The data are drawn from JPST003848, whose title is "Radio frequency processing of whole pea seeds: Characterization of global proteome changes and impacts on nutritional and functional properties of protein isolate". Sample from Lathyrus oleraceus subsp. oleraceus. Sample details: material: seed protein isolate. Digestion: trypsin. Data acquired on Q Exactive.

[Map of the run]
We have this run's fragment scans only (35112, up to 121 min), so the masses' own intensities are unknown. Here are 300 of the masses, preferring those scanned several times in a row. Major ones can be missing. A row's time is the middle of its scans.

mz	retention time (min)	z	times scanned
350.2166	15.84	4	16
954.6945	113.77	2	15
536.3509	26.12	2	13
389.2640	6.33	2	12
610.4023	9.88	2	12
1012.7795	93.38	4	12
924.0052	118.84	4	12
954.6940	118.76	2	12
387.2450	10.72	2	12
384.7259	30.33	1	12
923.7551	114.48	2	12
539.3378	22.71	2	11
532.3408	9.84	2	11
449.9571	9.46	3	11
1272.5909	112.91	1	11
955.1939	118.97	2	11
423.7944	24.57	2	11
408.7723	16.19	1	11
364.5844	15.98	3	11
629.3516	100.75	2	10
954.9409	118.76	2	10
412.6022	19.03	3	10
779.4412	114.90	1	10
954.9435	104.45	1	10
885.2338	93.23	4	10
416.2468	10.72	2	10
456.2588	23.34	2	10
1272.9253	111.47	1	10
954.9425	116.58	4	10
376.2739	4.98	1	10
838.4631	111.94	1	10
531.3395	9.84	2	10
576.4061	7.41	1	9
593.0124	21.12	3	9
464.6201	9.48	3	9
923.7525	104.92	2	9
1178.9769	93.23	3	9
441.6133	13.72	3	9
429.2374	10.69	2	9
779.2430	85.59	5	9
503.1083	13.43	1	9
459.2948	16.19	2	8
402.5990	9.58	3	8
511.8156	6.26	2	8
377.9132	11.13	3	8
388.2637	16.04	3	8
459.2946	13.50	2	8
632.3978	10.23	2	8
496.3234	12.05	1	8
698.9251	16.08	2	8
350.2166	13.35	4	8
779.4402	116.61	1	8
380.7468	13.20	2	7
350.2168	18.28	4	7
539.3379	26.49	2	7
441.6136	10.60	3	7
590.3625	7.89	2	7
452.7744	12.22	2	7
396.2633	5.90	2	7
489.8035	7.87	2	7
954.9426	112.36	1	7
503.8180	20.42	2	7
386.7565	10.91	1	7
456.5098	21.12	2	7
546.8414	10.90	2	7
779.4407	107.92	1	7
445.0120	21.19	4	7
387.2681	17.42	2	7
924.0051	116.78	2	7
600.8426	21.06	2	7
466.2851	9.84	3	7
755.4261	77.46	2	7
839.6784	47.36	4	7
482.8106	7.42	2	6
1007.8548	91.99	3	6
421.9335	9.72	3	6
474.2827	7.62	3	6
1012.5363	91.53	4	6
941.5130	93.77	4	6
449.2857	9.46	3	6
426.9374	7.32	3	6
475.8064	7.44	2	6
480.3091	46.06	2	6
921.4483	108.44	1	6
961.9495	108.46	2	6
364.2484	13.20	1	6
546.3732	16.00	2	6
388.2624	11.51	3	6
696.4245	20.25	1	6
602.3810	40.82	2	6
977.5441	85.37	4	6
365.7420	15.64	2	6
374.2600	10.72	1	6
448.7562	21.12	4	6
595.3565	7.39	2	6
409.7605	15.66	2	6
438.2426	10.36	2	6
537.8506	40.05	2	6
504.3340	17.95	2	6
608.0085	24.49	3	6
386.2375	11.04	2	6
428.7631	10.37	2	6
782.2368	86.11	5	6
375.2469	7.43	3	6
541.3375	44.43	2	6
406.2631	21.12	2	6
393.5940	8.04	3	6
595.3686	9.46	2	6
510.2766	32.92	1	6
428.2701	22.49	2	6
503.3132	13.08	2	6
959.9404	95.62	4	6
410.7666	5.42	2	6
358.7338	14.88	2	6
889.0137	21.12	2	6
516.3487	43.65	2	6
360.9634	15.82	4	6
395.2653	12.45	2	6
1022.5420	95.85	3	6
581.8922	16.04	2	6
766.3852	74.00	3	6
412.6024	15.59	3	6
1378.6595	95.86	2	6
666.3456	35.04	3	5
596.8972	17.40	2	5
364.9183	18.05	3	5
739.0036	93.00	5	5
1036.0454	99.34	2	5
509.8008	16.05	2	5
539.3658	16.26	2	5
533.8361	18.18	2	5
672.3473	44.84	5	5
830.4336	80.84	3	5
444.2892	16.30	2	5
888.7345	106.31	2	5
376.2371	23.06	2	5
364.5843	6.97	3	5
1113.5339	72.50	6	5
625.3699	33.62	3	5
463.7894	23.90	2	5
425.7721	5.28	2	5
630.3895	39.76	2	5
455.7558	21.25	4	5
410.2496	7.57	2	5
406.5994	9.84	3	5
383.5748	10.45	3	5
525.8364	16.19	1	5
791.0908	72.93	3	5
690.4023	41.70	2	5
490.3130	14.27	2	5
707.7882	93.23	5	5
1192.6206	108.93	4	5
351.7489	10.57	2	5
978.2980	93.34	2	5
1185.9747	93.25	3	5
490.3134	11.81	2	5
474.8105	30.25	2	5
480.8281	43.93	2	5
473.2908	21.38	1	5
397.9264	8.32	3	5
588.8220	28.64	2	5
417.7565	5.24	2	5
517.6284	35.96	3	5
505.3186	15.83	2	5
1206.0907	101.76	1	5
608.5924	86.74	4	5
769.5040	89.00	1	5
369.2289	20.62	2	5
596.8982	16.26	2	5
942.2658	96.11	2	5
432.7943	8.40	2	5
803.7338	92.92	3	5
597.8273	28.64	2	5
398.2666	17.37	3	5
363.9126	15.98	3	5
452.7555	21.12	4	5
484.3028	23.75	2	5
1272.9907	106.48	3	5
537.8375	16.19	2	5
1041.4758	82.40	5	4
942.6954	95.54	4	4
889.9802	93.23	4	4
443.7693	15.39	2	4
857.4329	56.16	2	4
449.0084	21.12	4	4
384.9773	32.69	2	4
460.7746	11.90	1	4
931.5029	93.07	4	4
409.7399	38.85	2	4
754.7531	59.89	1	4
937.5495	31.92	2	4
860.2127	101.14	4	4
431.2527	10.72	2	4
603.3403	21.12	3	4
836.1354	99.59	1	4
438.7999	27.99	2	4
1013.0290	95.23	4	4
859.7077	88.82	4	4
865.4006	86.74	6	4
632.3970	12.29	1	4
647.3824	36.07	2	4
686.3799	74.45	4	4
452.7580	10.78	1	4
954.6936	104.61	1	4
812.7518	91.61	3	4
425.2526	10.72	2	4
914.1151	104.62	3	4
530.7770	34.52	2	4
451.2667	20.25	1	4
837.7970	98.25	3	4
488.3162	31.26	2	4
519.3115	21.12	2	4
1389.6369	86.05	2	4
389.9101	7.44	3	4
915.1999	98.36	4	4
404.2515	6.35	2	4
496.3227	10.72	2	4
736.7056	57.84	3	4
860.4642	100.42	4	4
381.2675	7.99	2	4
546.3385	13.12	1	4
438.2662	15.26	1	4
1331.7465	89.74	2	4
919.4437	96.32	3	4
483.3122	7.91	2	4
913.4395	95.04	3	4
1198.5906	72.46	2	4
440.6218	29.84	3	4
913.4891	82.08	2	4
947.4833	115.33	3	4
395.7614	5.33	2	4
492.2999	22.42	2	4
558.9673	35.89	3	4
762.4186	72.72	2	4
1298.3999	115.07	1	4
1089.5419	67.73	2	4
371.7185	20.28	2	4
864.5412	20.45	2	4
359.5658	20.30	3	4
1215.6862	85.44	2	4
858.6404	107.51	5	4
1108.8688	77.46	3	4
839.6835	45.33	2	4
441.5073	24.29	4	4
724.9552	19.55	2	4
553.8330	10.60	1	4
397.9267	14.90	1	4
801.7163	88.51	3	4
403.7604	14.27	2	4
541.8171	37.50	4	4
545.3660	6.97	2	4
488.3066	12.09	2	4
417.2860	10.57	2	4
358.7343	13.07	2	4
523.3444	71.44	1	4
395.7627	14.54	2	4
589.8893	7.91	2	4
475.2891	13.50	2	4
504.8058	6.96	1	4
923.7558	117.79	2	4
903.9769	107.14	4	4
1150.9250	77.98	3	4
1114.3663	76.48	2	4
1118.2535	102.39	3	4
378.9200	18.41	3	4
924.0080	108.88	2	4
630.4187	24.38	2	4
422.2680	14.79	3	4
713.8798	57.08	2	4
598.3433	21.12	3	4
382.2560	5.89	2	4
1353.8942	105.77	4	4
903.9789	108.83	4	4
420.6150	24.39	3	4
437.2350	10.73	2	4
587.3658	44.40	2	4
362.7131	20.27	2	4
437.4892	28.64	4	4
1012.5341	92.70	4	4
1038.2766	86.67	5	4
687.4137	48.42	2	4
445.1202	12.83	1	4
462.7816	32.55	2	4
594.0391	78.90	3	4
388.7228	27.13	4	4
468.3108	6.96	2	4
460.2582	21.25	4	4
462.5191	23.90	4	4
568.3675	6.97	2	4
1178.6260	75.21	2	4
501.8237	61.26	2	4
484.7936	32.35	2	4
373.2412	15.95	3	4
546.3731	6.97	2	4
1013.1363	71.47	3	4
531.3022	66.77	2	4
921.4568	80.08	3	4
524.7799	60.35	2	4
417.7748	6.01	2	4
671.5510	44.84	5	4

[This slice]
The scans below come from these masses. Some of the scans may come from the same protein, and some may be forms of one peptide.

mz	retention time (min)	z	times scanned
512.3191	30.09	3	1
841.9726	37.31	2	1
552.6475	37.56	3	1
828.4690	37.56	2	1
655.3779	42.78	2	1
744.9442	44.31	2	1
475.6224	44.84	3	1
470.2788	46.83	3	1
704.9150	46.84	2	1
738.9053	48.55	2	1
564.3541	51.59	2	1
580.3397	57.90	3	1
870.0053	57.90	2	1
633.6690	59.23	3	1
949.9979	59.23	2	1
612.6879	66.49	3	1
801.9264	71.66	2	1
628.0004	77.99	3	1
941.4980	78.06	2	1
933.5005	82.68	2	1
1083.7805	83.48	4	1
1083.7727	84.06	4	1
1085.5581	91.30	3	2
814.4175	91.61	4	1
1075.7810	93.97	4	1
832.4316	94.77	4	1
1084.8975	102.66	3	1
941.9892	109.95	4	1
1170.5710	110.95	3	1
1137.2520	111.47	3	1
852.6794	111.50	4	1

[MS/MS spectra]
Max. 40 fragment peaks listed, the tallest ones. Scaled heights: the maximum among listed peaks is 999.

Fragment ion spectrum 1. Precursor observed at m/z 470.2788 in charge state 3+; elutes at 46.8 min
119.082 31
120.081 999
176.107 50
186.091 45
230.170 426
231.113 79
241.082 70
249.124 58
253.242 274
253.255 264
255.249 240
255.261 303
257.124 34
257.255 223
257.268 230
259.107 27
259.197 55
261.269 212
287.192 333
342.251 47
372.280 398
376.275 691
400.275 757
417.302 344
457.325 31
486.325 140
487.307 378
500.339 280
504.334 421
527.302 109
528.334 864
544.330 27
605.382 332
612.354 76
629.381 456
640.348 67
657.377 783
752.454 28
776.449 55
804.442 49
Best hit: (tmt)-GLQEFTQK(tmt)
Certainty: 99%
Source protein: ATP synthase subunit delta', mitochondrial (Q41000)
Interpreted peaks: 120.08 (F immonium) | 528.33 (b3+) | 657.38 (b4+) | 400.28 (b2+) | 376.28 (y1+) | 629.38 (a4+) | 230.17 (cleaved tag) | 504.33 (y2+) | 372.28 (a2+) | 487.31 (y2-NH3+) | 287.19 (b1+) | 605.38 (y3+) | 500.34 (a3+) | 486.33 (y2-H2O+) | 231.11 (FT-H2O internal) | 640.35 (b4-NH3+) | 249.12 (FT internal) | 259.20 (a1+) | 776.45 (a5+) | 804.44 (b5+) | 752.45 (y4+)

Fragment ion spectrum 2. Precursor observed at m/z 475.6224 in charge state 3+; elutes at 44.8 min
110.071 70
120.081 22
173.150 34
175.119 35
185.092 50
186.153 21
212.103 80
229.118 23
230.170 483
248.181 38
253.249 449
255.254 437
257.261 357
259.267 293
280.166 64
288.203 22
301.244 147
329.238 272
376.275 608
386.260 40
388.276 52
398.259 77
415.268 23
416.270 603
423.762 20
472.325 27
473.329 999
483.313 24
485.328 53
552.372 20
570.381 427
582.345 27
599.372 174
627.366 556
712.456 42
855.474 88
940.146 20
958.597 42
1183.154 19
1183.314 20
Best hit: (tmt)-VSPNIDPPK(tmt)
Certainty: 99%
Source protein: ATP synthase subunit delta', mitochondrial (Q41000)
Interpreted peaks: 473.33 (y2+) | 376.28 (y1+) | 416.27 (b2+) | 627.37 (b4+) | 230.17 (cleaved tag) | 570.38 (y3+) | 329.24 (b1+) | 599.37 (a4+) | 301.24 (a1+) | 855.47 (b6+) | 212.10 (PN internal) | 398.26 (b2-H2O+) | 485.33 (a3+) | 388.28 (a2+) | 185.09 (SP internal) | 229.12 (ID internal) | 552.37 (y3-H2O+)

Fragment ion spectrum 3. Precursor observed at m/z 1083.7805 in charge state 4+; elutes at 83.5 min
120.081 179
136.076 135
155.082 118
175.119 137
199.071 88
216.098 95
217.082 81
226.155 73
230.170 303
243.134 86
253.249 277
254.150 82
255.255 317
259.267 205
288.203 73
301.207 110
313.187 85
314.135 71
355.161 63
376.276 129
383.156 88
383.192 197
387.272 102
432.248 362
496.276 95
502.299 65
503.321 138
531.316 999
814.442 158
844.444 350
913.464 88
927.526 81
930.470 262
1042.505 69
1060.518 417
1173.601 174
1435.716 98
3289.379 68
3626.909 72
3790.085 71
Best hit: (tmt)-AMVPTDSEIENTNISPGVELVESSSSYQM(ox)LTQM(ox)DVLR
Certainty: 90%
Source protein: CBS domain-containing protein (KIW84_058323, A0A9D4X4N2)
Interpreted peaks: 531.32 (b3+) | 1060.52 (b8+) | 432.25 (b2+) | 844.44 (b6+) | 230.17 (cleaved tag) | 383.19 (PGVE internal) | 1173.60 (b9+) | 814.44 (y7-CH4SO+) | 503.32 (a3+) | 175.12 (y1+) | 136.08 (Y immonium) | 155.08 (PG internal) | 301.21 (b1+) | 387.27 (y3+) | 216.10 (NT internal) | 496.28 (PGVEL internal) | 199.07 (TD-H2O internal) | 913.46 (b7-H2O+) | 243.13 (EI internal) | 254.15 (PGV internal) | 217.08 (TD internal) | 927.53 (y8-CH4SO+) | 288.20 (y2+) | 314.14 (PTD internal) | 1042.51 (b8-H2O+) | 502.30 (y4+)

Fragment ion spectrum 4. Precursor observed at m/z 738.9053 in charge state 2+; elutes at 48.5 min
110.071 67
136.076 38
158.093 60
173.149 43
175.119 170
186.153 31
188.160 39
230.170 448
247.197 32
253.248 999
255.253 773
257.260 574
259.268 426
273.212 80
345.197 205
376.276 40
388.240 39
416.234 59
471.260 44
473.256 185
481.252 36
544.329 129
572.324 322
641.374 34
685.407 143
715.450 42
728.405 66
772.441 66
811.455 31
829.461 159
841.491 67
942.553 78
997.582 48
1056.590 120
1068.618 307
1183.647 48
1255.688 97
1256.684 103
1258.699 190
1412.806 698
Best hit: (tmt)-DAGVISGLNVM(ox)R
Certainty: 99%
Source protein: Heat shock cognate 70 kDa protein 2 (KIW84_075943, A0A9D4VXS2)
Interpreted peaks: 230.17 (cleaved tag) | 572.32 (b4+) | 1068.62 (y11-CH4SO+) | 345.20 (b1+) | 473.26 (b3+) | 175.12 (y1+) | 829.46 (b7+) | 685.41 (b5+) | 544.33 (a4+) | 1056.59 (b9+) | 942.55 (b8+) | 841.49 (y8-CH4SO+) | 772.44 (b6+) | 728.41 (y7-CH4SO+) | 158.09 (y1-NH3+) | 416.23 (b2+) | 997.58 (y10-CH4SO+) | 388.24 (a2+) | 641.37 (y6-CH4SO+) | 811.46 (b7-H2O+)

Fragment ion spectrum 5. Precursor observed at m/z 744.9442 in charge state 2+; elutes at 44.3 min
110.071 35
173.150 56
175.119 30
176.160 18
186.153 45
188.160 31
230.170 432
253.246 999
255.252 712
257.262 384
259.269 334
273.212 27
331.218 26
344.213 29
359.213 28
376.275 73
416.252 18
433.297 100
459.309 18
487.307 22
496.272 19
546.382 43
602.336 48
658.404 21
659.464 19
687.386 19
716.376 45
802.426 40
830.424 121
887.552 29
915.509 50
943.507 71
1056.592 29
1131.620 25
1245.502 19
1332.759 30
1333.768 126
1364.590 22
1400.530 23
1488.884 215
Best hit: (tmt)-TRDNNLLGK(tmt)
Certainty: 90%
Source protein: Heat shock cognate 70 kDa protein 2 (KIW84_075943, A0A9D4VXS2)
Interpreted peaks: 230.17 (cleaved tag) | 1488.88 (precursor+) | 830.42 (b5+) | 433.30 (y2+) | 376.28 (y1+) | 943.51 (b6+) | 602.34 (b3+) | 716.38 (b4+) | 546.38 (y3+) | 887.55 (y6+) | 1056.59 (b7+) | 331.22 (b1+) | 659.46 (y4+)

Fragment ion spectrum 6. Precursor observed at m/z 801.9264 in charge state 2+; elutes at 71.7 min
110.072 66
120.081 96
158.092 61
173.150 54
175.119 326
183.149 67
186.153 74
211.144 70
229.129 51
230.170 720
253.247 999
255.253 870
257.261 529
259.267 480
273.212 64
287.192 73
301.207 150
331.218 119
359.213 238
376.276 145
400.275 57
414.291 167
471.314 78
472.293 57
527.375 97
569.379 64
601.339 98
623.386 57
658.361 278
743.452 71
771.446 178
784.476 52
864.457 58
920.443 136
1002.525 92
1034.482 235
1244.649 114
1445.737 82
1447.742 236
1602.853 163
Best hit: [+229.1629]-ELEGIC[+45.9877]NPIIAR
Certainty: 90%
Source protein: Heat shock cognate 70 kDa protein 2 (KIW84_075943, A0A9D4VXS2)
Interpreted peaks: 230.17 (cleaved tag) | 175.12 (y1+) | 658.36 (b4+) | 359.21 (b1+) | 1034.48 (b7+) | 771.45 (b5+) | 1602.85 (precursor+) | 920.44 (b6+) | 331.22 (a1+) | 1244.65 (y11+) | 601.34 (b3+) | 1002.53 (y9+) | 743.45 (a5+) | 569.38 (y5+) | 158.09 (y1-NH3+) | 472.29 (b2+) | 229.13 (y2-NH3+)

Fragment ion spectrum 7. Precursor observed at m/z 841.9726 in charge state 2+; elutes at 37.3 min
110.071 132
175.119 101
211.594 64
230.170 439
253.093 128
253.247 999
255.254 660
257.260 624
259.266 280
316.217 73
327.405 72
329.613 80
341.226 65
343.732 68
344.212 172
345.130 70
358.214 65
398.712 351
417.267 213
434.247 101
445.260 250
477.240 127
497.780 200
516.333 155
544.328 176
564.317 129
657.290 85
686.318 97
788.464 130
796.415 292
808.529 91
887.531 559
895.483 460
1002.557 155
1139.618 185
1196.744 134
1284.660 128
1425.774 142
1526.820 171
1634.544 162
Best hit: (tmt)-NTVHDVVLVGGSTR
Certainty: 99%
Source protein: Heat shock cognate 70 kDa protein 2 (KIW84_075943, A0A9D4VXS2)
Interpreted peaks: 887.53 (y9+) | 895.48 (b6+) | 230.17 (cleaved tag) | 796.42 (b5+) | 445.26 (b2+) | 417.27 (a2+) | 497.78 (b7++) | 1139.62 (y11+) | 544.33 (b3+) | 344.21 (b1+) | 1002.56 (y10+) | 516.33 (a3+) | 110.07 (H immonium) | 788.46 (y8+) | 477.24 (y5+) | 175.12 (y1+) | 316.22 (a1+)

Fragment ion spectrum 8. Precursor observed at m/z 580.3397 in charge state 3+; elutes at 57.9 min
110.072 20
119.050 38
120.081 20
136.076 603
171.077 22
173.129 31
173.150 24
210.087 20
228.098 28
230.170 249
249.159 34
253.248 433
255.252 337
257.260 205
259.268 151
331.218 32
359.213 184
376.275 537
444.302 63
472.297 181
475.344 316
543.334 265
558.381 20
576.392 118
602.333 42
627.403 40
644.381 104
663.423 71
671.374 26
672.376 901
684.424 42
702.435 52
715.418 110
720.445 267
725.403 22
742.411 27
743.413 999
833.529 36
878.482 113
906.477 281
Best hit: (tmt)-EIAEAYLGSTVK(tmt)
Certainty: 99%
Source protein: Heat shock cognate 70 kDa protein 2 (KIW84_035581, A0A9D4Y1I9)
Interpreted peaks: 743.41 (b5+) | 672.38 (b4+) | 136.08 (Y immonium) | 376.28 (y1+) | 475.34 (y2+) | 906.48 (b6+) | 720.45 (y5+) | 543.33 (b3+) | 230.17 (cleaved tag) | 359.21 (b1+) | 472.30 (b2+) | 576.39 (y3+) | 878.48 (a6+) | 715.42 (a5+) | 644.38 (a4+) | 663.42 (y4+) | 444.30 (a2+) | 702.44 (y5-H2O+) | 833.53 (y6+) | 331.22 (a1+) | 725.40 (b5-H2O+) | 558.38 (y3-H2O+)

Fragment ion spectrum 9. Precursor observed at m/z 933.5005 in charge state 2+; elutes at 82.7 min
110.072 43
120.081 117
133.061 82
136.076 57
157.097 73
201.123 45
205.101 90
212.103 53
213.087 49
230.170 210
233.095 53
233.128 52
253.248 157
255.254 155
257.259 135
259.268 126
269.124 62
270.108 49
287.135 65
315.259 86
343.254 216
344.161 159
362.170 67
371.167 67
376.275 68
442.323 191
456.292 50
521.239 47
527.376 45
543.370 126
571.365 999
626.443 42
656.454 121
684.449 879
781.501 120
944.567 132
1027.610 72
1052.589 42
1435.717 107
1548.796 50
Best hit: (tmt)-LVEIPYTASLGQTMN
Certainty: 99%
Source protein: CBS domain-containing protein (KIW84_058323, A0A9D4X4N2)
Interpreted peaks: 571.37 (b3+) | 684.45 (b4+) | 343.25 (b1+) | 230.17 (cleaved tag) | 442.32 (b2+) | 344.16 (PYT-H2O internal) | 944.57 (b6+) | 543.37 (a3+) | 656.45 (a4+) | 781.50 (b5+) | 205.10 (TM-CO internal) | 315.26 (a1+) | 133.06 (y1+) | 1027.61 (b7-H2O+) | 362.17 (PYT internal) | 287.14 (GQT internal) | 269.12 (GQT-H2O internal) | 136.08 (Y immonium) | 233.10 (TM internal) | 201.12 (SL internal)

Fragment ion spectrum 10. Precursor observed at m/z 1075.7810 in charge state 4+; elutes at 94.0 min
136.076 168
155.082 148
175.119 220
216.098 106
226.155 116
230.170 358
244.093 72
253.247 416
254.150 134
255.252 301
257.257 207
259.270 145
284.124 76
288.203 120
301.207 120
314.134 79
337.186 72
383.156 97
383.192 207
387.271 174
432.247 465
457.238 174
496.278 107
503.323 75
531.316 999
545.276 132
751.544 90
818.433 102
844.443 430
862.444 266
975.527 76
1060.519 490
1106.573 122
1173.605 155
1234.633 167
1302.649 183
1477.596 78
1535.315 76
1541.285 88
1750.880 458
Against scan 3, the neutral mass is about 32.00 Da lighter. The peaks in common include that scan's b2+, b3+, b6+, b8+, b9+, y1+, y2+ and y3+.
Best hit: (tmt)-AMVPTDSEIENTNISPGVELVESSSSYQMLTQMDVLR
Certainty: 90%
Source protein: CBS domain-containing protein (KIW84_058323, A0A9D4X4N2)
Interpreted peaks: 531.32 (b3+) | 1060.52 (b8+) | 432.25 (b2+) | 844.44 (b6+) | 230.17 (cleaved tag) | 862.44 (y7+) | 175.12 (y1+) | 383.19 (PGVE internal) | 1302.65 (b10+) | 387.27 (y3+) | 136.08 (Y immonium) | 1234.63 (y10+) | 1173.61 (b9+) | 155.08 (PG internal) | 254.15 (PGV internal) | 545.28 (y9-NH3++) | 1106.57 (y9+) | 301.21 (b1+) | 288.20 (y2+) | 496.28 (PGVEL internal) | 216.10 (NT internal) | 314.13 (PTD internal) | 975.53 (y8+) | 503.32 (a3+) | 244.09 (EN internal)

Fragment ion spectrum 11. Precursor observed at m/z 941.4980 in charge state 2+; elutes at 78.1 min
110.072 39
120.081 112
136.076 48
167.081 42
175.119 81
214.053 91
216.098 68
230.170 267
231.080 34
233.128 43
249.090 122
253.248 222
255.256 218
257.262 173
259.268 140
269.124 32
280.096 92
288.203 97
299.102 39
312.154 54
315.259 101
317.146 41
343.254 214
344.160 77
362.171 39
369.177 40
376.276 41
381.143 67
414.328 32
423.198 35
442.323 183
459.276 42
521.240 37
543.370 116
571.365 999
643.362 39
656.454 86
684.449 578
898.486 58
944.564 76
Against scan 9, this peptide measures about 16.00 Da heavier. Shared peaks include scan 9's b1+, b2+, b3+, b4+ and b6+.
Best hit: (tmt)-LVEIPYTASLGQTM(ox)N
Certainty: 99%
Source protein: CBS domain-containing protein (KIW84_058323, A0A9D4X4N2)
Interpreted peaks: 571.37 (b3+) | 684.45 (b4+) | 230.17 (cleaved tag) | 343.25 (b1+) | 442.32 (b2+) | 249.09 (TM(ox) internal) | 543.37 (a3+) | 315.26 (a1+) | 280.10 (y2+) | 656.45 (a4+) | 344.16 (PYT-H2O internal) | 944.56 (b6+) | 216.10 (y2-CH4SO+) | 381.14 (y3+) | 136.08 (Y immonium) | 317.15 (y3-CH4SO+) | 362.17 (PYT internal) | 231.08 (TM(ox)-H2O internal) | 414.33 (a2+)

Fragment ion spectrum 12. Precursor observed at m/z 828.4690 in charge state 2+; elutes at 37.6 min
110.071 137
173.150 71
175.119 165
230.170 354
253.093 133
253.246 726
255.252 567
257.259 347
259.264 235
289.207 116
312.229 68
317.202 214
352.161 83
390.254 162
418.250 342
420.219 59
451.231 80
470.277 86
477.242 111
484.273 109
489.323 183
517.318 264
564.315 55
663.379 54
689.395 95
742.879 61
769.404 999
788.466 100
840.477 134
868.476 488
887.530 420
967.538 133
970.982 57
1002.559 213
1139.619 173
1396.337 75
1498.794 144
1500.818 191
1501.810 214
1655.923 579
Best hit: (tmt)-STVHDVVLVGGSTR
Certainty: 99%
Source protein: Heat shock cognate 70 kDa protein 2 (KIW84_035581, A0A9D4Y1I9)
Interpreted peaks: 769.40 (b5+) | 1655.92 (precursor+) | 868.48 (b6+) | 887.53 (y9+) | 230.17 (cleaved tag) | 418.25 (b2+) | 517.32 (b3+) | 317.20 (b1+) | 1002.56 (y10+) | 489.32 (a3+) | 1139.62 (y11+) | 175.12 (y1+) | 390.25 (a2+) | 110.07 (H immonium) | 840.48 (a6+) | 253.09 (HD internal) | 967.54 (b7+) | 289.21 (a1+) | 477.24 (y5+) | 484.27 (b7++) | 788.47 (y8+) | 689.40 (y7+) | 352.16 (VHD internal) | 451.23 (VHDV internal) | 312.23 (VVL internal) | 420.22 (y4+)

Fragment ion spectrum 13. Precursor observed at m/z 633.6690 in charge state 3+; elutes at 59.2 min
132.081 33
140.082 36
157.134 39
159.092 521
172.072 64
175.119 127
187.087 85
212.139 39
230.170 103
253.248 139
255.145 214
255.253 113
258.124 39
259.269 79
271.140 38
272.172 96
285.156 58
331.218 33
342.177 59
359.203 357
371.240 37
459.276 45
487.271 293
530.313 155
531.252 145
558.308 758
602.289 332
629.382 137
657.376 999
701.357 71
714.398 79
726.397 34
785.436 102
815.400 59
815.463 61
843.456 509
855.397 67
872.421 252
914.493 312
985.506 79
Best hit: (tmt)-EQAVWALGNVAGDSPR
Certainty: 99%
Source protein: Importin subunit alpha (KIW84_014366, A0A9D5BN01)
Interpreted peaks: 657.38 (b4+) | 558.31 (b3+) | 159.09 (W immonium) | 843.46 (b5+) | 359.20 (y3+) | 602.29 (y6+) | 914.49 (b6+) | 487.27 (b2+) | 872.42 (y9+) | 255.15 (y2-NH3+) | 530.31 (a3+) | 531.25 (y5+) | 629.38 (a4+) | 175.12 (y1+) | 230.17 (cleaved tag) | 272.17 (y2+) | 985.51 (y10+) | 701.36 (y7+) | 855.40 (y9-NH3+) | 172.07 (GN internal) | 815.46 (a5+) | 815.40 (y8+) | 342.18 (y3-NH3+) | 285.16 (LGN internal) | 459.28 (a2+) | 258.12 (WA internal) | 271.14 (GNV internal) | 331.22 (a1+)

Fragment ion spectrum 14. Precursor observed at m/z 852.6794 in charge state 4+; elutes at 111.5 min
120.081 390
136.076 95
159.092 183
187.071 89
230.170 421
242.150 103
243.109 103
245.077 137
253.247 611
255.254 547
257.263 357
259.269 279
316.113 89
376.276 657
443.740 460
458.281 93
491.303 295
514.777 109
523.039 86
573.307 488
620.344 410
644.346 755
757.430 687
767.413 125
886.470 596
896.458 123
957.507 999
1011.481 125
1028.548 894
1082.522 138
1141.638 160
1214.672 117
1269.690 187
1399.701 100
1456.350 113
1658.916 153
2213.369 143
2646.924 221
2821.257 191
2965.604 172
Best hit: (tmt)-IDDAIEAAIQWLDSNQLAEADEFEDK(tmt)
Certainty: 99%
Source protein: Heat shock cognate 70 kDa protein 2 (KIW84_035581, A0A9D4Y1I9)
Interpreted peaks: 957.51 (b7+) | 1028.55 (b8+) | 644.35 (b4+) | 757.43 (b5+) | 376.28 (y1+) | 886.47 (b6+) | 573.31 (b3+) | 230.17 (cleaved tag) | 620.34 (y3+) | 120.08 (F immonium) | 491.30 (y2+) | 1269.69 (b10+) | 159.09 (W immonium) | 1141.64 (b9+) | 1082.52 (y7+) | 245.08 (DE internal) | 767.41 (y4+) | 1011.48 (y6+) | 896.46 (y5+) | 242.15 (IQ internal) | 243.11 (NQ internal) | 458.28 (b2+) | 187.07 (DA internal) | 316.11 (EAD internal)

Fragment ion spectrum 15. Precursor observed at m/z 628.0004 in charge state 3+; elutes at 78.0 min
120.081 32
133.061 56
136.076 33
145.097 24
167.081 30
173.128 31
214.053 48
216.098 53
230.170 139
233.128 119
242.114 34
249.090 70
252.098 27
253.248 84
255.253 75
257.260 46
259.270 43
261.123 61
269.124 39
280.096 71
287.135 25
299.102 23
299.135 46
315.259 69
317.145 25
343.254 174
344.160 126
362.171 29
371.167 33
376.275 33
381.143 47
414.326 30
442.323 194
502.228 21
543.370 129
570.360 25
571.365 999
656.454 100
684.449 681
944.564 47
The same neutral mass as scan 11, in a different charge state and at about the same time. Shared peaks include that scan's b1+, b2+, b3+, b4+, b6+, y2+ and y3+.
Best hit: (tmt)-LVEIPYTASLGQTM(ox)N
Certainty: 99%
Source protein: CBS domain-containing protein (KIW84_058323, A0A9D4X4N2)
Interpreted peaks: 571.37 (b3+) | 684.45 (b4+) | 442.32 (b2+) | 343.25 (b1+) | 230.17 (cleaved tag) | 543.37 (a3+) | 344.16 (PYT-H2O internal) | 233.13 (PY-CO internal) | 656.45 (a4+) | 280.10 (y2+) | 249.09 (TM(ox) internal) | 315.26 (a1+) | 261.12 (PY internal) | 133.06 (y1+) | 216.10 (y2-CH4SO+) | 944.56 (b6+) | 381.14 (y3+) | 269.12 (GQT-H2O internal) | 136.08 (Y immonium) | 414.33 (a2+) | 362.17 (PYT internal) | 317.15 (y3-CH4SO+) | 287.14 (GQT internal) | 502.23 (y5-CH4SO+)

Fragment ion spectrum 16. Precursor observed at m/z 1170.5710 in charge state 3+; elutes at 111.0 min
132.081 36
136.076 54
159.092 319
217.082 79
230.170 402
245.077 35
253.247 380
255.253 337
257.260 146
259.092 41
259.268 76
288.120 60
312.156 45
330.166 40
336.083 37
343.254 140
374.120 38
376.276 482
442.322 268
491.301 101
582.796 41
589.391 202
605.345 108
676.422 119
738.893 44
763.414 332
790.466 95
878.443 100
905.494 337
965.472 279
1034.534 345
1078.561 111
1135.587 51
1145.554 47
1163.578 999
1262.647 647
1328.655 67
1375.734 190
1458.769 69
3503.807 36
Best hit: [+229.1629]-LVFSNDEEVLTDAC[+45.9877]WALSYLSDGTNDK[+229.1629]
Certainty: 90%
Source protein: Importin subunit alpha (KIW84_014366, A0A9D5BN01)
Interpreted peaks: 1163.58 (b8+) | 1262.65 (b9+) | 376.28 (y1+) | 230.17 (cleaved tag) | 1034.53 (b7+) | 905.49 (b6+) | 763.41 (y5+) | 159.09 (W immonium) | 965.47 (y7+) | 442.32 (b2+) | 589.39 (b3+) | 1375.73 (b10+) | 343.25 (b1+) | 676.42 (b4+) | 1078.56 (y8+) | 605.35 (y3+) | 491.30 (y2+) | 878.44 (y6+) | 790.47 (b5+) | 217.08 (TD internal) | 1458.77 (b11-H2O+) | 1328.66 (y10+) | 288.12 (TDA internal) | 136.08 (Y immonium) | 1135.59 (a8+) | 312.16 (LTD-H2O internal) | 259.09 (EE internal) | 330.17 (LTD internal) | 374.12 (DEE internal) | 336.08 (C[+45.9877]W internal) | 245.08 (DE internal)

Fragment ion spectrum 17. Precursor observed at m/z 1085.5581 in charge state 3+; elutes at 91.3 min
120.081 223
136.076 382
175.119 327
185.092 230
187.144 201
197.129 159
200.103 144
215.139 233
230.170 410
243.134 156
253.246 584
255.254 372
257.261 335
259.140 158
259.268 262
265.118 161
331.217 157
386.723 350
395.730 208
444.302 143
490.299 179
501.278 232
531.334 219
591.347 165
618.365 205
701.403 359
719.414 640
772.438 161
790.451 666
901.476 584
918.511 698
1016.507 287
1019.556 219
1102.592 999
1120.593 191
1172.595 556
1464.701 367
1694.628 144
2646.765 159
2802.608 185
Best hit: (tmt)-TLSSTAQTTIEIDSLYEGVDFYTTITR
Certainty: 99%
Source protein: Heat shock cognate 70 kDa protein 2 (KIW84_035581, A0A9D4Y1I9)
Interpreted peaks: 1102.59 (b9-H2O+) | 918.51 (b7+) | 790.45 (b6+) | 719.41 (b5+) | 901.48 (y7+) | 1172.60 (y10+) | 230.17 (cleaved tag) | 136.08 (Y immonium) | 1464.70 (y12+) | 701.40 (b5-H2O+) | 175.12 (y1+) | 1016.51 (y8+) | 215.14 (TI internal) | 120.08 (F immonium) | 1019.56 (b8+) | 531.33 (b3+) | 618.37 (b4+) | 187.14 (TI-CO internal) | 490.30 (y4+) | 591.35 (y5+) | 772.44 (b6-H2O+) | 265.12 (YT internal) | 197.13 (TI-H2O internal) | 259.14 (y2-NH3+) | 331.22 (b1+) | 243.13 (IE internal) | 200.10 (AQ internal) | 444.30 (b2+)

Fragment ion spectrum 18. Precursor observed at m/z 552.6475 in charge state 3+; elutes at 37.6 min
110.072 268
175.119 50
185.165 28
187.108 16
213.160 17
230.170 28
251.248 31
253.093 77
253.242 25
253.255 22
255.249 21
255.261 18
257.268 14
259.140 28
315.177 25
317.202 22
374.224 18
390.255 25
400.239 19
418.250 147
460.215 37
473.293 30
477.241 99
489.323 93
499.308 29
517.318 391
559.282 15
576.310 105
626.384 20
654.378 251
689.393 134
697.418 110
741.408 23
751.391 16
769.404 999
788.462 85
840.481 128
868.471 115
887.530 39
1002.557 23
Same neutral mass as scan 12, at another charge and at about the same time. The peaks in common include scan 12's b5+, b6+, y1+, y5+, y7+, y8+, y9+ and y10+.
Best hit: (tmt)-STVHDVVLVGGSTR
Certainty: 99%
Source protein: Heat shock cognate 70 kDa protein 2 (KIW84_035581, A0A9D4Y1I9)
Interpreted peaks: 769.40 (b5+) | 517.32 (b3+) | 110.07 (H immonium) | 654.38 (b4+) | 418.25 (b2+) | 689.39 (y7+) | 840.48 (a6+) | 868.47 (b6+) | 576.31 (y6+) | 477.24 (y5+) | 489.32 (a3+) | 788.46 (y8+) | 253.09 (HD internal) | 175.12 (y1+) | 887.53 (y9+) | 460.22 (y5-NH3+) | 499.31 (b3-H2O+) | 230.17 (cleaved tag) | 185.17 (VL-CO internal) | 259.14 (y2-NH3+) | 390.26 (a2+) | 741.41 (b13++) | 1002.56 (y10+) | 317.20 (b1+) | 626.38 (a4+) | 400.24 (b2-H2O+) | 213.16 (VL internal) | 751.39 (b5-H2O+) | 559.28 (y6-NH3+)

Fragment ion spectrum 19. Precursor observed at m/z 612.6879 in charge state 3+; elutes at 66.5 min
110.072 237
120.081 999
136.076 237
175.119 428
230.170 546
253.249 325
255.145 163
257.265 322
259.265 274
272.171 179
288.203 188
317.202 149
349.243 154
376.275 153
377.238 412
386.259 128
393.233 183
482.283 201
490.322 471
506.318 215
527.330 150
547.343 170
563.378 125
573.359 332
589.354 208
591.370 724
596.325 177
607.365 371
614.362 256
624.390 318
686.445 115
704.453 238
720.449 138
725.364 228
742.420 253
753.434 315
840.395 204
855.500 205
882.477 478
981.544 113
Best hit: (tmt)-SPPIEEVIQSGVVPR
Certainty: 99%
Source protein: Importin subunit alpha (KIW84_014366, A0A9D5BN01)
Interpreted peaks: 230.17 (cleaved tag) | 882.48 (b6+) | 175.12 (y1+) | 624.39 (b4+) | 753.43 (b5+) | 614.36 (y6+) | 742.42 (y7+) | 855.50 (y8+) | 272.17 (y2+) | 255.15 (y2-NH3+) | 527.33 (y5+) | 317.20 (b1+) | 386.26 (a2+) | 981.54 (b7+)

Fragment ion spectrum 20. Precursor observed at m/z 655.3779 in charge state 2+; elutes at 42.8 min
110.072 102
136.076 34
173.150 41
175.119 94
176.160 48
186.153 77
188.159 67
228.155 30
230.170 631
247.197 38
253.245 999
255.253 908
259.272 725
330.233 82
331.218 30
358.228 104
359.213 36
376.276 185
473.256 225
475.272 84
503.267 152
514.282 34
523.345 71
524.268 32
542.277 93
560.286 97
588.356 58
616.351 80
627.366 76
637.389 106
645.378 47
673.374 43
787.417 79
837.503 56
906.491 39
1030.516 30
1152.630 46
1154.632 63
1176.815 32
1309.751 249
Best hit: (tmt)-QDSINFK(tmt)
Certainty: 99%
Source protein: Carboxypeptidase (KIW84_010373, A0A9D4YLY8)
Interpreted peaks: 230.17 (cleaved tag) | 1309.75 (precursor+) | 473.26 (b2+) | 376.28 (y1+) | 637.39 (y3+) | 358.23 (b1+) | 560.29 (b3+) | 542.28 (b3-H2O+) | 330.23 (a1+) | 787.42 (b5+) | 523.35 (y2+) | 837.50 (y5+) | 645.38 (a4+) | 673.37 (b4+)

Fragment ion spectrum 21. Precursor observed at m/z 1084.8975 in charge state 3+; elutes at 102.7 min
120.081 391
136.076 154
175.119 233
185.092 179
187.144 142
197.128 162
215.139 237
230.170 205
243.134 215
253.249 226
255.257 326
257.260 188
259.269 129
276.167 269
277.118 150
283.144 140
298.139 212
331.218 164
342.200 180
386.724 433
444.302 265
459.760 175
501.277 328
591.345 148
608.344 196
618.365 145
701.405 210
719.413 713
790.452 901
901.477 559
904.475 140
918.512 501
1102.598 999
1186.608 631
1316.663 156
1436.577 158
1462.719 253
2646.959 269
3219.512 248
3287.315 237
Best hit: (tmt)-TLSSTAQTTIEIDSLFEGIDFYTTITR
Certainty: 90%
Source protein: Heat shock cognate 70 kDa protein 2 (KIW84_075943, A0A9D4VXS2)
Interpreted peaks: 1102.60 (b9-H2O+) | 790.45 (b6+) | 719.41 (b5+) | 1186.61 (y10+) | 901.48 (y7+) | 918.51 (b7+) | 120.08 (F immonium) | 276.17 (y2+) | 444.30 (b2+) | 1462.72 (y12+) | 215.14 (TI internal) | 175.12 (y1+) | 243.13 (IE internal) | 701.41 (b5-H2O+) | 230.17 (cleaved tag) | 331.22 (b1+) | 197.13 (TI-H2O internal) | 136.08 (Y immonium) | 277.12 (FE internal) | 591.35 (y5+) | 618.37 (b4+) | 187.14 (TI-CO internal)

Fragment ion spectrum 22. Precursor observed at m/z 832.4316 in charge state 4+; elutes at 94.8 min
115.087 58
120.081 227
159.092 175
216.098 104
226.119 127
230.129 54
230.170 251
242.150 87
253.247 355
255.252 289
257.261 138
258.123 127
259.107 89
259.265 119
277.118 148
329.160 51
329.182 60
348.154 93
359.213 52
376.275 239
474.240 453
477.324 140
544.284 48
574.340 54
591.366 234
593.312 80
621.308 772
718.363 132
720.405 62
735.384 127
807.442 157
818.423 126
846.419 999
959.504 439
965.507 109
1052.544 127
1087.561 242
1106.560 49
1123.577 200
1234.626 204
Best hit: (tmt)-EDFPQLQFEAAWALTNIASGTSENTK(tmt)
Certainty: 99%
Source protein: Importin subunit alpha (KIW84_014366, A0A9D5BN01)
Interpreted peaks: 846.42 (b5+) | 621.31 (b3+) | 474.24 (b2+) | 959.50 (b6+) | 230.17 (cleaved tag) | 1087.56 (b7+) | 376.28 (y1+) | 591.37 (y3+) | 120.08 (F immonium) | 1234.63 (b8+) | 1123.58 (y9+) | 159.09 (W immonium) | 807.44 (y5+) | 277.12 (FE internal) | 477.32 (y2+) | 718.36 (b4+) | 258.12 (AW internal) | 1052.54 (y8+) | 226.12 (PQ internal) | 818.42 (a5+) | 965.51 (y7+) | 216.10 (TN internal) | 348.15 (FEA internal) | 259.11 (FE-H2O internal) | 242.15 (QL internal) | 593.31 (a3+) | 720.41 (y4+) | 329.18 (LTN internal) | 574.34 (y3-NH3+) | 230.13 (AW-CO internal) | 359.21 (b1+) | 329.16 (AAW internal) | 1106.56 (y9-NH3+)

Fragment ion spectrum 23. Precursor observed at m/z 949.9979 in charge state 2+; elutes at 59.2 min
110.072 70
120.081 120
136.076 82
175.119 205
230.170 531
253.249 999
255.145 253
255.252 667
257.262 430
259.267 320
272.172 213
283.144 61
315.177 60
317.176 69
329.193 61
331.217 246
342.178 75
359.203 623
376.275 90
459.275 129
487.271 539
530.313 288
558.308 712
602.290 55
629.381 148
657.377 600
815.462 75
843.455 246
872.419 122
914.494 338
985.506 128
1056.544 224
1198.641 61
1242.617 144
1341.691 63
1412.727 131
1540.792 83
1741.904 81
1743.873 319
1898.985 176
Same neutral mass as scan 13, at another charge and at about the same time. Recurring here: scan 13's b5+, b6+, y1+, y2+, y3+, y6+, y9+ and y10+.
Best hit: (tmt)-EQAVWALGNVAGDSPR
Certainty: 99%
Source protein: Importin subunit alpha (KIW84_014366, A0A9D5BN01)
Interpreted peaks: 558.31 (b3+) | 359.20 (y3+) | 657.38 (b4+) | 487.27 (b2+) | 230.17 (cleaved tag) | 914.49 (b6+) | 530.31 (a3+) | 255.15 (y2-NH3+) | 331.22 (a1+) | 843.46 (b5+) | 1056.54 (y11+) | 272.17 (y2+) | 175.12 (y1+) | 1898.99 (precursor+) | 629.38 (a4+) | 1242.62 (y12+) | 1412.73 (y14+) | 459.28 (a2+) | 985.51 (y10+) | 872.42 (y9+) | 1540.79 (b13+) | 815.46 (a5+) | 342.18 (y3-NH3+) | 1341.69 (y13+) | 1198.64 (b9+) | 602.29 (y6+)

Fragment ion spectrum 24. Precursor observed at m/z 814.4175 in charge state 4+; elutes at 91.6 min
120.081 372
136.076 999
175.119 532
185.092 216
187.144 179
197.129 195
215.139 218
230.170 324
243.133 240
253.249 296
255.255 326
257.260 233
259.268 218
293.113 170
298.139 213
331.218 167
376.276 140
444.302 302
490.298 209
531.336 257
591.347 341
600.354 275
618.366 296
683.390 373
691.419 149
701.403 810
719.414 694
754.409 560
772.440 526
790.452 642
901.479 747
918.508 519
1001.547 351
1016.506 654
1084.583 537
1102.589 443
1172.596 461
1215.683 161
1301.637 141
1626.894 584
Same neutral mass as scan 17, in a different charge state and at about the same time. Shared peaks include that scan's b6+, b7+, y1+, y4+, y5+, y7+, y8+ and y10+.
Best hit: (tmt)-TLSSTAQTTIEIDSLYEGVDFYTTITR
Certainty: 99%
Source protein: Heat shock cognate 70 kDa protein 2 (KIW84_035581, A0A9D4Y1I9)
Interpreted peaks: 136.08 (Y immonium) | 701.40 (b5-H2O+) | 901.48 (y7+) | 719.41 (b5+) | 1016.51 (y8+) | 790.45 (b6+) | 754.41 (y6+) | 175.12 (y1+) | 772.44 (b6-H2O+) | 918.51 (b7+) | 1172.60 (y10+) | 1102.59 (b9-H2O+) | 120.08 (F immonium) | 1001.55 (b8-H2O+) | 591.35 (y5+) | 230.17 (cleaved tag) | 444.30 (b2+) | 618.37 (b4+) | 600.35 (b4-H2O+) | 531.34 (b3+) | 243.13 (IE internal) | 215.14 (TI internal) | 490.30 (y4+) | 197.13 (TI-H2O internal) | 187.14 (TI-CO internal) | 293.11 (YE internal) | 331.22 (b1+) | 1215.68 (b10-H2O+) | 691.42 (a5+) | 1301.64 (y11+)

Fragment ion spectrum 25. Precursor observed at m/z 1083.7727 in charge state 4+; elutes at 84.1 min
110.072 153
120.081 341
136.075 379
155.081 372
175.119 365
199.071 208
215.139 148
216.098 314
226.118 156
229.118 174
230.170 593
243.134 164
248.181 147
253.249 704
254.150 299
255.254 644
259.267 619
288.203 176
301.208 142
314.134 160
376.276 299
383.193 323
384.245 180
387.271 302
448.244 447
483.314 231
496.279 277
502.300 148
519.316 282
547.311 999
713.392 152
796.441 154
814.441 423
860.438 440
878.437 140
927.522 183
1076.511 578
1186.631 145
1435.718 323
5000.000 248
The same precursor as scan 3. A modification may sit on another residue here, which would move the fragments between the two sites. Shared peaks include that scan's b1+, y1+, y2+, y3+ and y4+.
Best hit: (tmt)-AM(ox)VPTDSEIENTNISPGVELVESSSSYQMLTQM(ox)DVLR
Certainty: 80%
Other contenders: (tmt)-AM(ox)VPTDSEIENTNISPGVELVESSSSYQM(ox)LTQMDVLR, probability 5%
Source protein: CBS domain-containing protein (KIW84_058323, A0A9D4X4N2)
Interpreted peaks for the first candidate: 547.31 (b3+) | 230.17 (cleaved tag) | 1076.51 (b8+) | 448.24 (b2+) | 860.44 (b6+) | 814.44 (y7-CH4SO+) | 136.08 (Y immonium) | 175.12 (y1+) | 383.19 (PGVE internal) | 387.27 (y3+) | 254.15 (PGV internal) | 519.32 (a3+) | 496.28 (PGVEL internal) | 483.31 (b3-CH4SO+) | 927.52 (y8-CH4SO+) | 384.25 (b2-CH4SO+) | 288.20 (y2+) | 314.13 (PTD internal) | 796.44 (b6-CH4SO+) | 713.39 (y6-CH4SO+) | 502.30 (y4+) | 1186.63 (y10-CH4SO+) | 301.21 (b1+) | 878.44 (y7+)

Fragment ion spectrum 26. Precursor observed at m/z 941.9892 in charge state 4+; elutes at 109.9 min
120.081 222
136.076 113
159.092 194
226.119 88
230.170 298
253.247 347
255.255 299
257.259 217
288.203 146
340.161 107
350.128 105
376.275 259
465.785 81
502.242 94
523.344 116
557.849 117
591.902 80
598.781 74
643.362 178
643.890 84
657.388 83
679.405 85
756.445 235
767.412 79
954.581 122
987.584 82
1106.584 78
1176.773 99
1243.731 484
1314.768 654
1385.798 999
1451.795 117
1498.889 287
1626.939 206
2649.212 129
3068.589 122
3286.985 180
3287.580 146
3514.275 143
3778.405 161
Relative to scan 14, this peptide measures about 357.24 Da heavier. Recurring here: that scan's y1+ and y4+. Moved by the same mass: scan 14's b6+ to 1243.73 (b7+ here), b7+ to 1314.77 (b8+ here), b8+ to 1385.80 (b9+ here), b9+ to 1498.89 (b10+ here), b10+ to 1626.94 (b11+ here).
Best hit: (tmt)-K(tmt)IDDAIEAAIQWLDSNQLAEADEFEDK(tmt)
Certainty: 90%
Source protein: Heat shock cognate 70 kDa protein 2 (KIW84_035581, A0A9D4Y1I9)
Interpreted peaks: 1385.80 (b9+) | 1314.77 (b8+) | 1243.73 (b7+) | 230.17 (cleaved tag) | 1498.89 (b10+) | 376.28 (y1+) | 120.08 (F immonium) | 1626.94 (b11+) | 159.09 (W immonium) | 557.85 (b6++) | 465.79 (b4++) | 767.41 (y4+)

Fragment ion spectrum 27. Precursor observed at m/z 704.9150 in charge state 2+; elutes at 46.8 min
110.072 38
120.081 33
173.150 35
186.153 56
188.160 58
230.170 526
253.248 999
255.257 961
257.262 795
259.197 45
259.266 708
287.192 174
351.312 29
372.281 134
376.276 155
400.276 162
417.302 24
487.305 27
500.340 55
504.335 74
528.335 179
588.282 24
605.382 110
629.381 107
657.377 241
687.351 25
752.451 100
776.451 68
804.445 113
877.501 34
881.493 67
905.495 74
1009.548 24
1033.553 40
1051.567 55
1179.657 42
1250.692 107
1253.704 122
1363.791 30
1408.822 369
The same neutral mass as scan 1, at another charge and at about the same time. Recurring here: scan 1's b2+, b3+, b4+, b5+, y1+, y2+, y3+ and y4+.
Best hit: (tmt)-GLQEFTQK(tmt)
Certainty: 99%
Source protein: ATP synthase subunit delta', mitochondrial (Q41000)
Interpreted peaks: 230.17 (cleaved tag) | 1408.82 (precursor+) | 657.38 (b4+) | 528.34 (b3+) | 287.19 (b1+) | 400.28 (b2+) | 376.28 (y1+) | 372.28 (a2+) | 804.45 (b5+) | 605.38 (y3+) | 629.38 (a4+) | 752.45 (y4+) | 905.50 (b6+) | 504.34 (y2+) | 776.45 (a5+) | 881.49 (y5+) | 500.34 (a3+) | 259.20 (a1+) | 1033.55 (b7+) | 877.50 (a6+) | 120.08 (F immonium) | 487.31 (y2-NH3+) | 1009.55 (y6+)

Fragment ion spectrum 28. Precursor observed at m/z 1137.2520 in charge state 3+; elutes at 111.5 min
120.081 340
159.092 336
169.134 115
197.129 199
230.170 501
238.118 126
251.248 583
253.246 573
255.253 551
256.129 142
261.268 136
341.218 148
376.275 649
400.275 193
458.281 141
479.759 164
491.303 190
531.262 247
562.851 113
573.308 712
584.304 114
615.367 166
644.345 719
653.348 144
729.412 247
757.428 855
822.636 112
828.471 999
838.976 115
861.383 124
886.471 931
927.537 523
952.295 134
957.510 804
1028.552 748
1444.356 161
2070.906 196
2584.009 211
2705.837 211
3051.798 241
Best hit: (tmt)-IDDAIEAAIQWLDSNQLAEADEFEDK(tmt) isolated at M+2
Certainty: 75%
Other contenders: (tmt)-IDDAIEAAIQWLDSN(deam)QLAEADEFEDK(tmt) isolated at M+1, probability 10%
Source protein: Heat shock cognate 70 kDa protein 2 (KIW84_035581, A0A9D4Y1I9)
Interpreted peaks for the first candidate: 886.47 (b6+) | 757.43 (b5+) | 957.51 (b7+) | 1028.55 (b8+) | 644.35 (b4+) | 573.31 (b3+) | 376.28 (y1+) | 230.17 (cleaved tag) | 120.08 (F immonium) | 159.09 (W immonium) | 491.30 (y2+) | 458.28 (b2+)

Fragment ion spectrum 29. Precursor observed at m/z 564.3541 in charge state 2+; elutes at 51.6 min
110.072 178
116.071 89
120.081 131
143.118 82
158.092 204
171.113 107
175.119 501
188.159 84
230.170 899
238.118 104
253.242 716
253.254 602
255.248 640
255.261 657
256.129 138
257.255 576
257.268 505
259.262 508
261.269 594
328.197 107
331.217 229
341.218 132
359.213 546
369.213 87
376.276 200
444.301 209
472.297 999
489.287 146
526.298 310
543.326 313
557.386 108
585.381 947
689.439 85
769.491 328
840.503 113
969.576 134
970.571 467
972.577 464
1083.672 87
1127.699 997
Best hit: (tmt)-ELIPTGLR
Certainty: 98%
Source protein: Carboxypeptidase (KIW84_010373, A0A9D4YLY8)
Interpreted peaks: 472.30 (b2+) | 1127.70 (precursor+) | 585.38 (b3+) | 230.17 (cleaved tag) | 359.21 (b1+) | 175.12 (y1+) | 769.49 (y7+) | 543.33 (y5+) | 526.30 (y5-NH3+) | 331.22 (a1+) | 444.30 (a2+) | 158.09 (y1-NH3+) | 256.13 (PTG internal) | 840.50 (b6+) | 557.39 (a3+) | 328.20 (y3-NH3+) | 238.12 (PTG-H2O internal) | 369.21 (IPTG internal)

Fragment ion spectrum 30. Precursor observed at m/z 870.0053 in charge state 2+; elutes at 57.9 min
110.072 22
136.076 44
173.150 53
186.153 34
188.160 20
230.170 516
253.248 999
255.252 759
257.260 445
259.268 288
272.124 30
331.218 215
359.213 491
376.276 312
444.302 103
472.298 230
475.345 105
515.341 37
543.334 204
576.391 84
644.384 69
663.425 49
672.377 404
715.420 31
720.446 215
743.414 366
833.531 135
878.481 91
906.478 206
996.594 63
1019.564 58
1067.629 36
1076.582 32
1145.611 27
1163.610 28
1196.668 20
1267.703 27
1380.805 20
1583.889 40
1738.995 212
The same neutral mass as scan 8, in a different charge state and at about the same time. The peaks in common include scan 8's b5+, b6+, y1+, y2+, y3+, y4+, y5+ and y6+.
Best hit: (tmt)-EIAEAYLGSTVK(tmt)
Certainty: 99%
Source protein: Heat shock cognate 70 kDa protein 2 (KIW84_035581, A0A9D4Y1I9)
Interpreted peaks: 230.17 (cleaved tag) | 359.21 (b1+) | 672.38 (b4+) | 743.41 (b5+) | 376.28 (y1+) | 472.30 (b2+) | 331.22 (a1+) | 720.45 (y5+) | 1739.00 (precursor+) | 906.48 (b6+) | 543.33 (b3+) | 833.53 (y6+) | 475.35 (y2+) | 444.30 (a2+) | 878.48 (a6+) | 576.39 (y3+) | 644.38 (a4+) | 996.59 (y7+) | 1019.56 (b7+) | 663.43 (y4+) | 136.08 (Y immonium) | 515.34 (a3+) | 1067.63 (y8+) | 1076.58 (b8+) | 715.42 (a5+) | 272.12 (AEA internal) | 1163.61 (b9+) | 1267.70 (y10+) | 1145.61 (b9-H2O+) | 1196.67 (y9+) | 1380.81 (y11+)

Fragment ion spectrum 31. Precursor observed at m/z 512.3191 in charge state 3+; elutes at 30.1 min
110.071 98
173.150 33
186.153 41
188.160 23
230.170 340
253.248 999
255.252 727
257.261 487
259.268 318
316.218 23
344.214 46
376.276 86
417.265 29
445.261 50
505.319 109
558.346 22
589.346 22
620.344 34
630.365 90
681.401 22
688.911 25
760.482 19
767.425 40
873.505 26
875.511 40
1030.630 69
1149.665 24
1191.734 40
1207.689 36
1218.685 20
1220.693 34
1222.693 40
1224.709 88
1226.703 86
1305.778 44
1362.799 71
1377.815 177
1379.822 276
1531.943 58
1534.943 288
Best hit: (tmt)-NTLK(tmt)DEK(tmt)
Certainty: 45%
Other contenders: (tmt)-NTIK(tmt)DEK(tmt), probability 45%
Source protein: Heat shock cognate 70 kDa protein 2 (KIW84_075943, A0A9D4VXS2)
Interpreted peaks for the first candidate: 230.17 (cleaved tag) | 1534.94 (precursor+) | 505.32 (y2+) | 376.28 (y1+) | 1030.63 (b5+) | 445.26 (b2+) | 344.21 (b1+) | 1191.73 (y6+) | 620.34 (y3+) | 417.27 (a2+) | 316.22 (a1+) | 558.35 (b3+)

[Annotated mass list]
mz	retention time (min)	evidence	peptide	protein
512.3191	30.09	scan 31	(tmt)-NTLK(tmt)DEK(tmt) (I or L uncertain)	Heat shock cognate 70 kDa protein 2 (A0A9D4VXS2)
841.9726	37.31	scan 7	(tmt)-NTVHDVVLVGGSTR	Heat shock cognate 70 kDa protein 2 (A0A9D4VXS2)
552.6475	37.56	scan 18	(tmt)-STVHDVVLVGGSTR	Heat shock cognate 70 kDa protein 2 (A0A9D4Y1I9)
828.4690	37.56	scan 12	(tmt)-STVHDVVLVGGSTR	Heat shock cognate 70 kDa protein 2 (A0A9D4Y1I9)
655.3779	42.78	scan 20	(tmt)-QDSINFK(tmt)	Carboxypeptidase (A0A9D4YLY8)
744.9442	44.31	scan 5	(tmt)-TRDNNLLGK(tmt)	Heat shock cognate 70 kDa protein 2 (A0A9D4VXS2)
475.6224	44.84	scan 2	(tmt)-VSPNIDPPK(tmt)	ATP synthase subunit delta', mitochondrial (Q41000)
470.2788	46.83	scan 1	(tmt)-GLQEFTQK(tmt)	ATP synthase subunit delta', mitochondrial (Q41000)
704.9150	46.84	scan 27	(tmt)-GLQEFTQK(tmt)	ATP synthase subunit delta', mitochondrial (Q41000)
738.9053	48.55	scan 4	(tmt)-DAGVISGLNVM(ox)R	Heat shock cognate 70 kDa protein 2 (A0A9D4VXS2)
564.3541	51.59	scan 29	(tmt)-ELIPTGLR	Carboxypeptidase (A0A9D4YLY8)
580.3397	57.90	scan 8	(tmt)-EIAEAYLGSTVK(tmt)	Heat shock cognate 70 kDa protein 2 (A0A9D4Y1I9)
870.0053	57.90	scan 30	(tmt)-EIAEAYLGSTVK(tmt)	Heat shock cognate 70 kDa protein 2 (A0A9D4Y1I9)
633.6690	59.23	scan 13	(tmt)-EQAVWALGNVAGDSPR	Importin subunit alpha (A0A9D5BN01)
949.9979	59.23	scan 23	(tmt)-EQAVWALGNVAGDSPR	Importin subunit alpha (A0A9D5BN01)
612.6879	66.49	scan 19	(tmt)-SPPIEEVIQSGVVPR	Importin subunit alpha (A0A9D5BN01)
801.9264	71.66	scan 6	[+229.1629]-ELEGIC[+45.9877]NPIIAR	Heat shock cognate 70 kDa protein 2 (A0A9D4VXS2)
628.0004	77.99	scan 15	(tmt)-LVEIPYTASLGQTM(ox)N	CBS domain-containing protein (A0A9D4X4N2)
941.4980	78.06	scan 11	(tmt)-LVEIPYTASLGQTM(ox)N	CBS domain-containing protein (A0A9D4X4N2)
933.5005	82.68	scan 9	(tmt)-LVEIPYTASLGQTMN	CBS domain-containing protein (A0A9D4X4N2)
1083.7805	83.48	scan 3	(tmt)-AMVPTDSEIENTNISPGVELVESSSSYQM(ox)LTQM(ox)DVLR	CBS domain-containing protein (A0A9D4X4N2)
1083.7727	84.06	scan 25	(tmt)-AM(ox)VPTDSEIENTNISPGVELVESSSSYQMLTQM(ox)DVLR (site uncertain)	CBS domain-containing protein (A0A9D4X4N2)
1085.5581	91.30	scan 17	(tmt)-TLSSTAQTTIEIDSLYEGVDFYTTITR	Heat shock cognate 70 kDa protein 2 (A0A9D4Y1I9)
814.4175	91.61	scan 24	(tmt)-TLSSTAQTTIEIDSLYEGVDFYTTITR	Heat shock cognate 70 kDa protein 2 (A0A9D4Y1I9)
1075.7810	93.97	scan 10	(tmt)-AMVPTDSEIENTNISPGVELVESSSSYQMLTQMDVLR	CBS domain-containing protein (A0A9D4X4N2)
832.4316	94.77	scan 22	(tmt)-EDFPQLQFEAAWALTNIASGTSENTK(tmt)	Importin subunit alpha (A0A9D5BN01)
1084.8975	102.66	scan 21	(tmt)-TLSSTAQTTIEIDSLFEGIDFYTTITR	Heat shock cognate 70 kDa protein 2 (A0A9D4VXS2)
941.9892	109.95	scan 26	(tmt)-K(tmt)IDDAIEAAIQWLDSNQLAEADEFEDK(tmt)	Heat shock cognate 70 kDa protein 2 (A0A9D4Y1I9)
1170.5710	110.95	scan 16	[+229.1629]-LVFSNDEEVLTDAC[+45.9877]WALSYLSDGTNDK[+229.1629]	Importin subunit alpha (A0A9D5BN01)
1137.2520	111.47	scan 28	(tmt)-IDDAIEAAIQWLDSNQLAEADEFEDK(tmt) isolated at M+2 (uncertain)	Heat shock cognate 70 kDa protein 2 (A0A9D4Y1I9)
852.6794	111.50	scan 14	(tmt)-IDDAIEAAIQWLDSNQLAEADEFEDK(tmt)	Heat shock cognate 70 kDa protein 2 (A0A9D4Y1I9)

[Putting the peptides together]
- Scans 1, 2 and 27: 2 peptides of ATP synthase subunit delta', mitochondrial (Q41000). These scans cover residues 39-47 and 161-168 of its 197 residues.
- Scans 3, 9, 10, 11, 15 and 25: 2 peptides of CBS domain-containing protein (KIW84_058323, A0A9D4X4N2). These scans cover residues 37-51 and 165-201 of its 387 residues.
- Scans 4, 5, 6, 7, 21 and 31: 6 peptides of Heat shock cognate 70 kDa protein 2 (KIW84_075943, A0A9D4VXS2). These scans cover residues 164-175, 279-305, 335-348, 456-464, 557-563 and 604-615 of its 649 residues.
- Scans 8, 12, 14, 17, 18, 24, 26, 28 and 30: 5 peptides of Heat shock cognate 70 kDa protein 2 (KIW84_035581, A0A9D4Y1I9). These scans cover residues 133-144, 279-305, 335-348 and 575-601 of its 647 residues.
- Scans 13, 16, 19, 22 and 23: 4 peptides of Importin subunit alpha (KIW84_014366, A0A9D5BN01). These scans cover residues 105-119, 127-152, 176-191 and 250-276 of its 529 residues.
- Scans 20 and 29: 2 peptides of Carboxypeptidase (KIW84_010373, A0A9D4YLY8). These scans cover residues 214-220 and 373-380 of its 476 residues.